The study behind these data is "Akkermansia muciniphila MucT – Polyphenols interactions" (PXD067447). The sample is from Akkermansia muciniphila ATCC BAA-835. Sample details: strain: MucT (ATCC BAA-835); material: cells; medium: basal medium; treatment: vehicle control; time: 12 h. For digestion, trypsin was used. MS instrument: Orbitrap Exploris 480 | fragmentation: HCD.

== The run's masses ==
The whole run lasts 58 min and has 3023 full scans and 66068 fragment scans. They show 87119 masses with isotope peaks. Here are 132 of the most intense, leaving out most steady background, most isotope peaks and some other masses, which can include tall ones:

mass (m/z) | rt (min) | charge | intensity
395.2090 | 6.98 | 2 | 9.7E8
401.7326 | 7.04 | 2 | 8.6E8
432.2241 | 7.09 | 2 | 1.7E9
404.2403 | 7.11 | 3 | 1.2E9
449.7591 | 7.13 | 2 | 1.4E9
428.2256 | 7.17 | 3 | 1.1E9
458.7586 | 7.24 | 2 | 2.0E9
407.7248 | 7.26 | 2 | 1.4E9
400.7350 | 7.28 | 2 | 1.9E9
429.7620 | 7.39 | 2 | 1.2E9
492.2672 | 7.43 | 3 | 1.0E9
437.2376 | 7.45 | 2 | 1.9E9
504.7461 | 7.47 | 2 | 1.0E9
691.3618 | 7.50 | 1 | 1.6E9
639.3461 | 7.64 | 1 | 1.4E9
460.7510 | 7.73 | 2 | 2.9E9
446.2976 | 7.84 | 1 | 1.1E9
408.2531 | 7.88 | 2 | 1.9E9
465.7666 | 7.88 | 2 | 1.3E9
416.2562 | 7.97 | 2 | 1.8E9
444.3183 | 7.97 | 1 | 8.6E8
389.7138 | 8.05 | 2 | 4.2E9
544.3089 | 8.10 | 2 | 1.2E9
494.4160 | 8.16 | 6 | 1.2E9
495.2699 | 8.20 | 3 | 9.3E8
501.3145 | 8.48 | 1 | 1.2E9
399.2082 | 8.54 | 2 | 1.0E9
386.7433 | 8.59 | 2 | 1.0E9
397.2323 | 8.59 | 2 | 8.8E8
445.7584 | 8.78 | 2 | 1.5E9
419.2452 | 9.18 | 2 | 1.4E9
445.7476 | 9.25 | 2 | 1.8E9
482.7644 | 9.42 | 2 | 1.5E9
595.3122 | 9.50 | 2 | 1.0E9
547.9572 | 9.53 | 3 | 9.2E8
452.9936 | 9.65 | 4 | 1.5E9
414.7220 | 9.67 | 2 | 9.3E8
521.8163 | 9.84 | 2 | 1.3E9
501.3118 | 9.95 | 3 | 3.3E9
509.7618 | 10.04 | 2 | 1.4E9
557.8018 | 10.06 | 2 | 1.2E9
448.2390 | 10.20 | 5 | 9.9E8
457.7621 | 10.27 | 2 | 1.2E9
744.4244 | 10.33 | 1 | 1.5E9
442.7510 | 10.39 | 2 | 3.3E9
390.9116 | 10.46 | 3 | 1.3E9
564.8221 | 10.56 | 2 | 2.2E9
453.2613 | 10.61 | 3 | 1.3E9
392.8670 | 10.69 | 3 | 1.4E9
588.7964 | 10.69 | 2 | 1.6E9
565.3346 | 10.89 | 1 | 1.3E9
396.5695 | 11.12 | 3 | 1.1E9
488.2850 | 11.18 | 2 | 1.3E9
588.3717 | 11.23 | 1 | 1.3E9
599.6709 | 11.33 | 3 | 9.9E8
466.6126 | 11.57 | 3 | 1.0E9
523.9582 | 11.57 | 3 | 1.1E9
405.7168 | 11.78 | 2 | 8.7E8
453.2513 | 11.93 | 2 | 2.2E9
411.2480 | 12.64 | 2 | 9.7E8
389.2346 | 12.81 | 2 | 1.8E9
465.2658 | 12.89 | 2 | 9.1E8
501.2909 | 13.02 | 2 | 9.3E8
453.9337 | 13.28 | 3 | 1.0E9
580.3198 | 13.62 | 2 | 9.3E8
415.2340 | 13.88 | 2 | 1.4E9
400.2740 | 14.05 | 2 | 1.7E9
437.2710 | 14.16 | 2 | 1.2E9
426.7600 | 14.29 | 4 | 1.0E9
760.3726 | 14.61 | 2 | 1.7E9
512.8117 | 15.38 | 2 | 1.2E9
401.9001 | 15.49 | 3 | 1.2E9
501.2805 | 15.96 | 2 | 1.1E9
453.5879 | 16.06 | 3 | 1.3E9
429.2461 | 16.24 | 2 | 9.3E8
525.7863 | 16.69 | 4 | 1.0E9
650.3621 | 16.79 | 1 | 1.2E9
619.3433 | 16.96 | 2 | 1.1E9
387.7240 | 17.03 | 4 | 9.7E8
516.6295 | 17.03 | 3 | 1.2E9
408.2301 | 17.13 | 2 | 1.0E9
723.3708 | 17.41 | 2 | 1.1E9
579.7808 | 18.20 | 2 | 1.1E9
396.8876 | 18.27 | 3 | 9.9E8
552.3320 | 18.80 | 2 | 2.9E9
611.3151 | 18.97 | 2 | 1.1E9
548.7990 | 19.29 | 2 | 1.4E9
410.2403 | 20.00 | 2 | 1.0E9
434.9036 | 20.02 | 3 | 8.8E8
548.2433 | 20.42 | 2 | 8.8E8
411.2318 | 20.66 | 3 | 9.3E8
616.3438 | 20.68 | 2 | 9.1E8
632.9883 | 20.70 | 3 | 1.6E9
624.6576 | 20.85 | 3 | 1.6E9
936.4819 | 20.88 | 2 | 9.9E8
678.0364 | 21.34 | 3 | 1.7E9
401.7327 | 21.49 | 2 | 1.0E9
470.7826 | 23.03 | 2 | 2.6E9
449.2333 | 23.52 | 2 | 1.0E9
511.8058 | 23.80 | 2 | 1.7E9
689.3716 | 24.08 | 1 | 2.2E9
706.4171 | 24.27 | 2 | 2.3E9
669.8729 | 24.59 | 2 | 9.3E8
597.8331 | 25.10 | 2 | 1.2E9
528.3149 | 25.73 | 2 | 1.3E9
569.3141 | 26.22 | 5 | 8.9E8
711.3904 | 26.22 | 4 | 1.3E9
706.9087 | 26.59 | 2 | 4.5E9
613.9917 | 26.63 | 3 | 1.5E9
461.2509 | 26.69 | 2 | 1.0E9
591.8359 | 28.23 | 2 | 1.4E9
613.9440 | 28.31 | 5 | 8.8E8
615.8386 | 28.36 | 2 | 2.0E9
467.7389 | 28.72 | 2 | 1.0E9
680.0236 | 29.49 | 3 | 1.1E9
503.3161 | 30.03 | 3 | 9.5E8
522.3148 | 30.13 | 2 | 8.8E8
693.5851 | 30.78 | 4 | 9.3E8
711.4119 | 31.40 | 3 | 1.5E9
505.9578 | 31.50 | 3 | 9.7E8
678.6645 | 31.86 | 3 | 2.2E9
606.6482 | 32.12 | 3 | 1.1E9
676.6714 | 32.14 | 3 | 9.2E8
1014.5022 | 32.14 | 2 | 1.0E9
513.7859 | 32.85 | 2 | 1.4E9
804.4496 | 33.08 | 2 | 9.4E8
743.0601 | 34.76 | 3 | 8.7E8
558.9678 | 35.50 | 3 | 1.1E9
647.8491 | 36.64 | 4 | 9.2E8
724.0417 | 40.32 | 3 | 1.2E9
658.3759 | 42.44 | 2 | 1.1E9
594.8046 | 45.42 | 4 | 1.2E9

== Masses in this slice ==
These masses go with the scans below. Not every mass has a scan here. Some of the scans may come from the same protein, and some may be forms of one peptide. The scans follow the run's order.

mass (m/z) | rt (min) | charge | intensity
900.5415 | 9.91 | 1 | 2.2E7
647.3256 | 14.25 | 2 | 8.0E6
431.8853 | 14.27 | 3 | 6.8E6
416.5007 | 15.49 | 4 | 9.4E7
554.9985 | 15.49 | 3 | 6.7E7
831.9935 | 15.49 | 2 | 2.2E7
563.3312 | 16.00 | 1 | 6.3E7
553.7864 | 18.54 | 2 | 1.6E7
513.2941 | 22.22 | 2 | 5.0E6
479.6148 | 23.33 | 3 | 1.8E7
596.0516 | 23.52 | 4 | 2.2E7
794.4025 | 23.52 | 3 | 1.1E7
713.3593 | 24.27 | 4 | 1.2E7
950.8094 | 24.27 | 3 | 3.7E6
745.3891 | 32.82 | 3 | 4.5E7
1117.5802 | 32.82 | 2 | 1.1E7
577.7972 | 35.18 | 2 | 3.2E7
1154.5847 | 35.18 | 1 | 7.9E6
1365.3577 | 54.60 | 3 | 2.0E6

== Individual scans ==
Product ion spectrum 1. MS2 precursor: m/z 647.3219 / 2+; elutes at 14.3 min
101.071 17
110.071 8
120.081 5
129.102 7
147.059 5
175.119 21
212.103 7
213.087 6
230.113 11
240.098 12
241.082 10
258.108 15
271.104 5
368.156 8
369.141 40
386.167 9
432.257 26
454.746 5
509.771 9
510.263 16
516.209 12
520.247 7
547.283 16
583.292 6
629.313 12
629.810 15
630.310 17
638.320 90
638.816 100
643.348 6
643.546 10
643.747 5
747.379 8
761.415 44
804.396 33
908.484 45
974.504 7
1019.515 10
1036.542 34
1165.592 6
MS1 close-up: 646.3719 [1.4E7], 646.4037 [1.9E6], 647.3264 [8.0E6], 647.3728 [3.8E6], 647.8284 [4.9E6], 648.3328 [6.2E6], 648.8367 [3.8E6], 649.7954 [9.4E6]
Fragment assignments:
y1 +R: 175.119
y3 +KE: 432.257
y4 +D: 547.283
y6 +LT: 761.415
y7 +F: 908.484
y7++: 454.746
y8 +Q: 1036.542
y9 +E: 1165.592
y9++: 583.292
b2 +QE: 258.108
b3 +Q: 386.167
y8-NH3: 1019.515
y8-H2O++: 509.771
y8-NH3++: 510.263
b2-H2O: 240.098
b2-NH3: 241.082
b3-H2O: 368.156
b3-NH3: 369.141
b4-NH3: 516.209
a1: 101.071
a2: 230.113
prec-H2O++: 638.320
prec-NH3++: 638.816
F immonium: 120.081
Proposed peptide: QEQFLTDKER [0.90]
Protein: Methionine--tRNA ligase (Amuc_2103, B2UPN4)

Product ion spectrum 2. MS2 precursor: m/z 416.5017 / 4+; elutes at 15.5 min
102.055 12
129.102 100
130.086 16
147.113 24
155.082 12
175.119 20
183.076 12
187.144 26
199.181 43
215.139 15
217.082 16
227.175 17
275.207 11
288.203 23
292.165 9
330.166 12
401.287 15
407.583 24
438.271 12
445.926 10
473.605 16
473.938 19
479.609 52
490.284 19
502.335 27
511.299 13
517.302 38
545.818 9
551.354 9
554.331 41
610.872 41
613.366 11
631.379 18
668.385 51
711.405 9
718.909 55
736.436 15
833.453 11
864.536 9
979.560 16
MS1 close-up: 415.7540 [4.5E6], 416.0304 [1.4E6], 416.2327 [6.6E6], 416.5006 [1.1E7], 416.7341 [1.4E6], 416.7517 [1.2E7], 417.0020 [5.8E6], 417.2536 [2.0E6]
Fragment assignments:
y1 +K: 147.113
y2 +K: 275.207
y3 +Y: 438.271
y4 +L: 551.354
y6 +GQ: 736.436
y7 +K: 864.536
y8 +D: 979.560
y8++: 490.284
y9++ +K: 554.331
y10++ +L: 610.872
y10+++: 407.583
y11++ +D: 668.385
y11+++: 445.926
y12++ +T: 718.909
y12+++: 479.609
y13+++ +L: 517.302
b2 +IL: 227.175
b11++: 613.366
y1-H2O: 129.102
y1-NH3: 130.086
y9-NH3++: 545.818
a2: 199.181
int LT-CO: 187.144
int LT: 215.139
int TD: 217.082
int YK: 292.165
int LTD: 330.166
Proposed peptide: ILTDLKDKGQLYKK [0.99]
Protein: Methionine--tRNA ligase (Amuc_2103, B2UPN4)

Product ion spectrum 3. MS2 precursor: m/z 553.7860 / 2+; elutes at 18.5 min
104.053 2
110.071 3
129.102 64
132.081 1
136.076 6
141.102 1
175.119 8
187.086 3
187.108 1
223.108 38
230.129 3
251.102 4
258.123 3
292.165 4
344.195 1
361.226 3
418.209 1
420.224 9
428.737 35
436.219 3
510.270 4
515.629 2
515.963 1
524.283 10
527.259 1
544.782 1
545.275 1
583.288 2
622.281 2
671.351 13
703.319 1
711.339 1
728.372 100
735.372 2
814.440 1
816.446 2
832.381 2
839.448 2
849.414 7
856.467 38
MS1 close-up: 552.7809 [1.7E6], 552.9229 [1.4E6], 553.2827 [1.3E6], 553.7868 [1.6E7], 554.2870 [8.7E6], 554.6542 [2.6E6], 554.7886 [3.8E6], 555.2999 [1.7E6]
Fragment assignments:
y1 +R: 175.119
y4 +YSV: 524.283
y5 +F: 671.351
y6 +G: 728.372
y7 +K: 856.467
y7++: 428.737
y8++ +Y: 510.270
b2 +SY: 251.102
b4 +KG: 436.219
b5 +F: 583.288
y3-NH3: 344.195
y6-NH3: 711.339
y7-NH3: 839.448
y7-NH3++: 420.224
b4-H2O: 418.209
a2: 223.108
prec-H2O++: 544.782
prec-NH3++: 545.275
int SV: 187.108
int YK: 292.165
Y immonium: 136.076
Proposed peptide: SYKGFYSVR [0.99]
Protein: Methionine--tRNA ligase (Amuc_2103, B2UPN4)

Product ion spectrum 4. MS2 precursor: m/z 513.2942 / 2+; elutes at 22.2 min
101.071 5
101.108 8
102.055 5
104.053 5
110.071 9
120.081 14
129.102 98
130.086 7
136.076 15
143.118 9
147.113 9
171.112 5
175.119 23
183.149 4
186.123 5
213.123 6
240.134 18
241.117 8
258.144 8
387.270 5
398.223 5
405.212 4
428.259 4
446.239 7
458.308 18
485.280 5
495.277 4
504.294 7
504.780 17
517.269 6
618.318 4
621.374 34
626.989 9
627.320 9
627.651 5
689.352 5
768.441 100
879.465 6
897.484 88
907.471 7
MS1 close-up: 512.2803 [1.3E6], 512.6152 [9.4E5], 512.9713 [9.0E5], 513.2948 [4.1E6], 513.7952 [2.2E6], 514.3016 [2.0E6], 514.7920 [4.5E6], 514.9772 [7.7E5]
Fragment assignments:
y1 +R: 175.119
y3 +LV: 387.270
y4 +A: 458.308
y5 +Y: 621.374
y6 +F: 768.441
y7 +E: 897.484
b2 +KE: 258.144
b3 +F: 405.212
y7-H2O: 879.465
b2-H2O: 240.134
b2-NH3: 241.117
a1: 101.108
prec-H2O++: 504.294
prec-NH3++: 504.780
E immonium: 102.055
F immonium: 120.081
Y immonium: 136.076
Proposed peptide: KEFYALVR [0.99]
Protein: Tetratricopeptide repeat protein (Amuc_1857, B2UN60)

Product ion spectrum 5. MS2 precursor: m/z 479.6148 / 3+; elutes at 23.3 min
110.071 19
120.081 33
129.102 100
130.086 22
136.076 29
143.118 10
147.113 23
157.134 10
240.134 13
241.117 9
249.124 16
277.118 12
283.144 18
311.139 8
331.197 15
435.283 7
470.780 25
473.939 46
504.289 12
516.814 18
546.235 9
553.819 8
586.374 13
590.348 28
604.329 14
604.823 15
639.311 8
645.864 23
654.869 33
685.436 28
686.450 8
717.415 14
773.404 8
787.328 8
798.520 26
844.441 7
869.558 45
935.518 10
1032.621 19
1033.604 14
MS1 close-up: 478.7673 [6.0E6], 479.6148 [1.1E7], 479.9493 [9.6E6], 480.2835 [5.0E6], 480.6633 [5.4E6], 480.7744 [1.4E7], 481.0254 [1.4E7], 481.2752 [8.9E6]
Against scan 4, the neutral mass is about 411.25 Da heavier. Shifted by that mass: that scan's y3 to 798.520 (y7 here), y4 to 869.558 (y8 here), y5 to 1032.621 (y9 here).
Fragment assignments:
y1 +K: 147.113
y3 +PS: 331.197
y6 +VRV: 685.436
y7 +L: 798.520
y8 +A: 869.558
y8++: 435.283
y9 +Y: 1032.621
y9++: 516.814
y10++ +F: 590.348
y11++ +E: 654.869
b5: 639.311
b8++ +LVR: 504.289
b9++ +V: 553.819
b11++ +PS: 645.864
y1-H2O: 129.102
y1-NH3: 130.086
b2-H2O: 240.134
b2-NH3: 241.117
prec-NH3+++: 473.939
int EF-CO: 249.124
int EF: 277.118
int FY-CO: 283.144
int FY: 311.139
F immonium: 120.081
Y immonium: 136.076
Proposed peptide: KEFYALVRVPSK [0.99]
Protein: Tetratricopeptide repeat protein (Amuc_1857, B2UN60)

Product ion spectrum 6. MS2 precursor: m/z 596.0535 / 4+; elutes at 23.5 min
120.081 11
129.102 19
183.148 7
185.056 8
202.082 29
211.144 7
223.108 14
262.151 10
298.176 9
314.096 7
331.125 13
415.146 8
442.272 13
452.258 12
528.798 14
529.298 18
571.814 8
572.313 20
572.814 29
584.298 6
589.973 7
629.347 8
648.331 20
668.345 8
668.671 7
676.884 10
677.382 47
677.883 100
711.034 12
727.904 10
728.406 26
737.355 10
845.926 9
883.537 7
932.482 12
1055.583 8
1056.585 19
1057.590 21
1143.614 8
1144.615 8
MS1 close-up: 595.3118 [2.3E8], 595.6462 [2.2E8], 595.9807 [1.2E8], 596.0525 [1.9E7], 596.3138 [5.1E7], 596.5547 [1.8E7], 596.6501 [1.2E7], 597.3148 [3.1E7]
Fragment assignments:
y5: 648.331
y16+++: 668.345
y17+++ +K: 711.034
b12++: 737.355
a2: 223.108
F immonium: 120.081
Proposed peptide: SYKGFYSVRQEQFLTDKER [0.60] / something unlisted [0.40]
Protein: Methionine--tRNA ligase (Amuc_2103, B2UPN4), if the peptide is right

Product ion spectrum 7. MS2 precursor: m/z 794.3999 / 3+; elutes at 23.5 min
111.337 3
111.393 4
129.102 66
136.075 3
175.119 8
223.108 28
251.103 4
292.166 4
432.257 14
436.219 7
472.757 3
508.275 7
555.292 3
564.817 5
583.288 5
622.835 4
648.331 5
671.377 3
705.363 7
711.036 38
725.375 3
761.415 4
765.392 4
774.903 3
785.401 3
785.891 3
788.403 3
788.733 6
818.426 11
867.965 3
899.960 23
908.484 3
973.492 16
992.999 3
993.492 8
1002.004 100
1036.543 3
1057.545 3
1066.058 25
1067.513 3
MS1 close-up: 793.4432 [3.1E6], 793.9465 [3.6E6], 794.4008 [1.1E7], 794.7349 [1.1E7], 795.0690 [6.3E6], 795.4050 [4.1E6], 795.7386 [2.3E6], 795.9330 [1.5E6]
Relative to scan 1, this peptide measures about 1087.55 Da heavier. Shared peaks include that scan's y1, y3, y6, y7 and y8.
Fragment assignments:
y1 +R: 175.119
y3 +KE: 432.257
y5 +TD: 648.331
y6 +L: 761.415
y7 +F: 908.484
y8 +Q: 1036.543
y11++ +RQE: 725.375
y12++ +V: 774.903
y13++ +S: 818.426
y14++ +Y: 899.960
y15++ +F: 973.492
y16++ +G: 1002.004
y17++ +K: 1066.058
y17+++: 711.036
y18+++ +Y: 765.392
b2 +SY: 251.103
b4 +KG: 436.219
b5 +F: 583.288
y16-H2O++: 992.999
y16-NH3++: 993.492
y17-NH3++: 1057.545
a2: 223.108
a5: 555.292
prec-H2O+++: 788.403
prec-NH3+++: 788.733
int YK: 292.166
Y immonium: 136.075
Proposed peptide: SYKGFYSVRQEQFLTDKER [0.99]
Protein: Methionine--tRNA ligase (Amuc_2103, B2UPN4)

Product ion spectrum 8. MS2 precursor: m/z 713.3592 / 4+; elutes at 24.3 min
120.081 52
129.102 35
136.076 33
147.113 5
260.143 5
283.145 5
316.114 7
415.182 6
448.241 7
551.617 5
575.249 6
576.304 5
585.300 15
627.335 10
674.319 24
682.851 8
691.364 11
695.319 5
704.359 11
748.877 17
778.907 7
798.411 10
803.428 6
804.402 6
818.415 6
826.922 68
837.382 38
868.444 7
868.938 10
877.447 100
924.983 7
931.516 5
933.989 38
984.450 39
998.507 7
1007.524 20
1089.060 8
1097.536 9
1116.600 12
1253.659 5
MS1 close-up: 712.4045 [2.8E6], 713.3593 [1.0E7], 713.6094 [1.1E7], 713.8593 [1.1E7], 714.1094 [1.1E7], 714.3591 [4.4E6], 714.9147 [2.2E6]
Fragment assignments:
y1 +K: 147.113
y4 +TAE: 448.241
y5 +Q: 576.304
y6 +Q: 704.359
y7 +V: 803.428
y8 +K: 931.516
y10 +GQ: 1116.600
y11 +H: 1253.659
y11++: 627.335
y12++ +Q: 691.364
y13++ +D: 748.877
y14++ +V: 798.411
y15++ +G: 826.922
y15+++: 551.617
y16++ +T: 877.447
y16+++: 585.300
y17++ +L: 933.989
y18++ +F: 1007.524
y19++ +Y: 1089.060
b2 +MK: 260.143
b5 +GEE: 575.249
b6 +V: 674.319
b7 +Y: 837.382
b8 +F: 984.450
b9 +L: 1097.536
y1-H2O: 129.102
y12-NH3++: 682.851
y15-NH3++: 818.415
y16-H2O++: 868.444
y16-NH3++: 868.938
y17-H2O++: 924.983
int GEE: 316.114
int GEEV: 415.182
F immonium: 120.081
Y immonium: 136.076
Proposed peptide: MKGEEVYFLTGVDQHGQKVQQTAEK [0.99]
Protein: Methionine--tRNA ligase (Amuc_2103, B2UPN4)

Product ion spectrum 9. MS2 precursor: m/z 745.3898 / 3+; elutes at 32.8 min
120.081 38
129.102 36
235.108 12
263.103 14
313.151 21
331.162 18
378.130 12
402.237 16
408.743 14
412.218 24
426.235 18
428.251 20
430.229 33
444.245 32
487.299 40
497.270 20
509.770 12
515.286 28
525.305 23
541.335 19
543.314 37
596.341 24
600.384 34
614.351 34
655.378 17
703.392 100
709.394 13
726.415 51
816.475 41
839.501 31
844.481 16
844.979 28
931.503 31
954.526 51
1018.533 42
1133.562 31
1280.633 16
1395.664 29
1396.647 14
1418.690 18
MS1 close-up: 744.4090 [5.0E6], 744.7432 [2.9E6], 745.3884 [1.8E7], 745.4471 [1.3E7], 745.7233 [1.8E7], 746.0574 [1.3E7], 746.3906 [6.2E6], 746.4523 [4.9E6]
Fragment assignments:
y4: 487.299
y5 +I: 600.384
y6 +C: 703.392
y7 +L: 816.475
y7++: 408.743
y8 +D: 931.503
y9 +S: 1018.533
y9++: 509.770
y10 +D: 1133.562
y11 +F: 1280.633
y12 +D: 1395.664
b4: 428.251
b5 +L: 541.335
b6 +N: 655.378
b7 +A: 726.415
b8 +I: 839.501
b9 +D: 954.526
b13: 1418.690
y1-H2O: 129.102
b7-NH3: 709.394
int DF-CO: 235.108
int DF: 263.103
int DFD: 378.130
F immonium: 120.081
Proposed peptide: KAEVLNAIDFDSDLCISRPK [0.99]
Protein: Methionine--tRNA ligase (Amuc_2103, B2UPN4)

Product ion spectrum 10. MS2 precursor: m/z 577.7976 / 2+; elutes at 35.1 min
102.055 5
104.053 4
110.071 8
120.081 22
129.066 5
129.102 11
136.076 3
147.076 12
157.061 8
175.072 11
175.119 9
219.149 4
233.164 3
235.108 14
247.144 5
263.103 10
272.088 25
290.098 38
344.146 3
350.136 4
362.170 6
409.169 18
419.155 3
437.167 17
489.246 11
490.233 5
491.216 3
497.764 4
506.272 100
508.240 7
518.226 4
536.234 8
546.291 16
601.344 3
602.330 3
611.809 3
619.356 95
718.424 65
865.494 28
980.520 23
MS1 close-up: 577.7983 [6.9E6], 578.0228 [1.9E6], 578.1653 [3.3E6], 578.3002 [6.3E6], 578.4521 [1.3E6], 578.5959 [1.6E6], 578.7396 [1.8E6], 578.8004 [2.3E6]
Fragment assignments:
y1 +R: 175.119
y4 +PSF: 506.272
y5 +L: 619.356
y6 +V: 718.424
y7 +F: 865.494
y8 +D: 980.520
b2 +SS: 175.072
b3 +D: 290.098
b4 +F: 437.167
b5 +V: 536.234
y4-NH3: 489.246
y5-H2O: 601.344
y5-NH3: 602.330
b2-H2O: 157.061
b3-H2O: 272.088
b4-H2O: 419.155
b5-H2O: 518.226
a2: 147.076
a4: 409.169
a5: 508.240
int FV-CO: 219.149
int SF: 235.108
int FV: 247.144
int DF: 263.103
int SDF: 350.136
int DFV: 362.170
F immonium: 120.081
Proposed peptide: SSDFVLPSFR [0.99]
Protein: Methionine--tRNA ligase (Amuc_2103, B2UPN4)

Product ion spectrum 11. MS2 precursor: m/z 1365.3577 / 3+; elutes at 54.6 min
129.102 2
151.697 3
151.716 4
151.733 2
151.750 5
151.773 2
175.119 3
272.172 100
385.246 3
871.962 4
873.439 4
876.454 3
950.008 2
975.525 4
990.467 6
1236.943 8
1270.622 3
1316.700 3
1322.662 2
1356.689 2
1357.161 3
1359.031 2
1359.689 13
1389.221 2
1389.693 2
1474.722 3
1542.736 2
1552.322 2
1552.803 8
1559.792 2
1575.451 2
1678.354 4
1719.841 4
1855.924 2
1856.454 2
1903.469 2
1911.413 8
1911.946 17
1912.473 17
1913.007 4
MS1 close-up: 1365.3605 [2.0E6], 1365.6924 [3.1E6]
Fragment assignments:
y1 +R: 175.119
y2 +P: 272.172
y9: 990.467
y16++: 873.439
y25++: 1389.693
y30++: 1678.354
b4: 385.246
b8: 876.454
b9 +V: 975.525
b12 +NNI: 1316.700
b28++: 1552.803
b35++: 1911.946
prec-NH3+++: 1359.689
Proposed peptide: LGITPQEHVNNITGQ[+0.9840]FLALWDRLGISNDGWASTTDPR [0.55] / LGITPQEHVNNITGQFLALWDRLGISNDGWASTTDPR as its M+1 isotope [0.20] / something unlisted [0.25]
Protein: Methionine--tRNA ligase (Amuc_2103, B2UPN4), if the peptide is right

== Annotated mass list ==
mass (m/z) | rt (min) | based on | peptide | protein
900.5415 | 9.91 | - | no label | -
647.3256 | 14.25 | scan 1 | QEQFLTDKER | Methionine--tRNA ligase (B2UPN4)
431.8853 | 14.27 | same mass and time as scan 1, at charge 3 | QEQFLTDKER | Methionine--tRNA ligase (B2UPN4)
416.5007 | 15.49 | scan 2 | ILTDLKDKGQLYKK | Methionine--tRNA ligase (B2UPN4)
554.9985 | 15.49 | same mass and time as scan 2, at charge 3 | ILTDLKDKGQLYKK | Methionine--tRNA ligase (B2UPN4)
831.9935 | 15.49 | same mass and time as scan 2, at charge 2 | ILTDLKDKGQLYKK | Methionine--tRNA ligase (B2UPN4)
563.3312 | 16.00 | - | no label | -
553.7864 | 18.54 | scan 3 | SYKGFYSVR | Methionine--tRNA ligase (B2UPN4)
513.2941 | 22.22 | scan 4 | KEFYALVR | Tetratricopeptide repeat protein (B2UN60)
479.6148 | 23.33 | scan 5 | KEFYALVRVPSK | Tetratricopeptide repeat protein (B2UN60)
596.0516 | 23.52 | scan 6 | SYKGFYSVRQEQFLTDKER (uncertain) | Methionine--tRNA ligase (B2UPN4), if the peptide is right
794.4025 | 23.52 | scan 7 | SYKGFYSVRQEQFLTDKER | Methionine--tRNA ligase (B2UPN4)
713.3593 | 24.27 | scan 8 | MKGEEVYFLTGVDQHGQKVQQTAEK | Methionine--tRNA ligase (B2UPN4)
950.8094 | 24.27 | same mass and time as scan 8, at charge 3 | MKGEEVYFLTGVDQHGQKVQQTAEK | Methionine--tRNA ligase (B2UPN4)
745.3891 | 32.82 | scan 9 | KAEVLNAIDFDSDLCISRPK | Methionine--tRNA ligase (B2UPN4)
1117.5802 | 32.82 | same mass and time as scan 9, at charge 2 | KAEVLNAIDFDSDLCISRPK | Methionine--tRNA ligase (B2UPN4)
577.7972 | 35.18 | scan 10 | SSDFVLPSFR | Methionine--tRNA ligase (B2UPN4)
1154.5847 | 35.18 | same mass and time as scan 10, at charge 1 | SSDFVLPSFR | Methionine--tRNA ligase (B2UPN4)
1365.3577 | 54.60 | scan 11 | LGITPQEHVNNITGQ[+0.9840]FLALWDRLGISNDGWASTTDPR (uncertain) | Methionine--tRNA ligase (B2UPN4), if the peptide is right

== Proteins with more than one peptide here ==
- Scans 1, 2, 3, 7, 8, 9 and 10: 7 peptides of Methionine--tRNA ligase (Amuc_2103, B2UPN4). These scans cover residues 50-74, 119-151 and 190-219 of its 550 residues. Scans 6 and 11 may belong here too.
- Scans 4 and 5: 2 peptides of Tetratricopeptide repeat protein (Amuc_1857, B2UN60). These scans cover residues 195-206 of its 291 residues.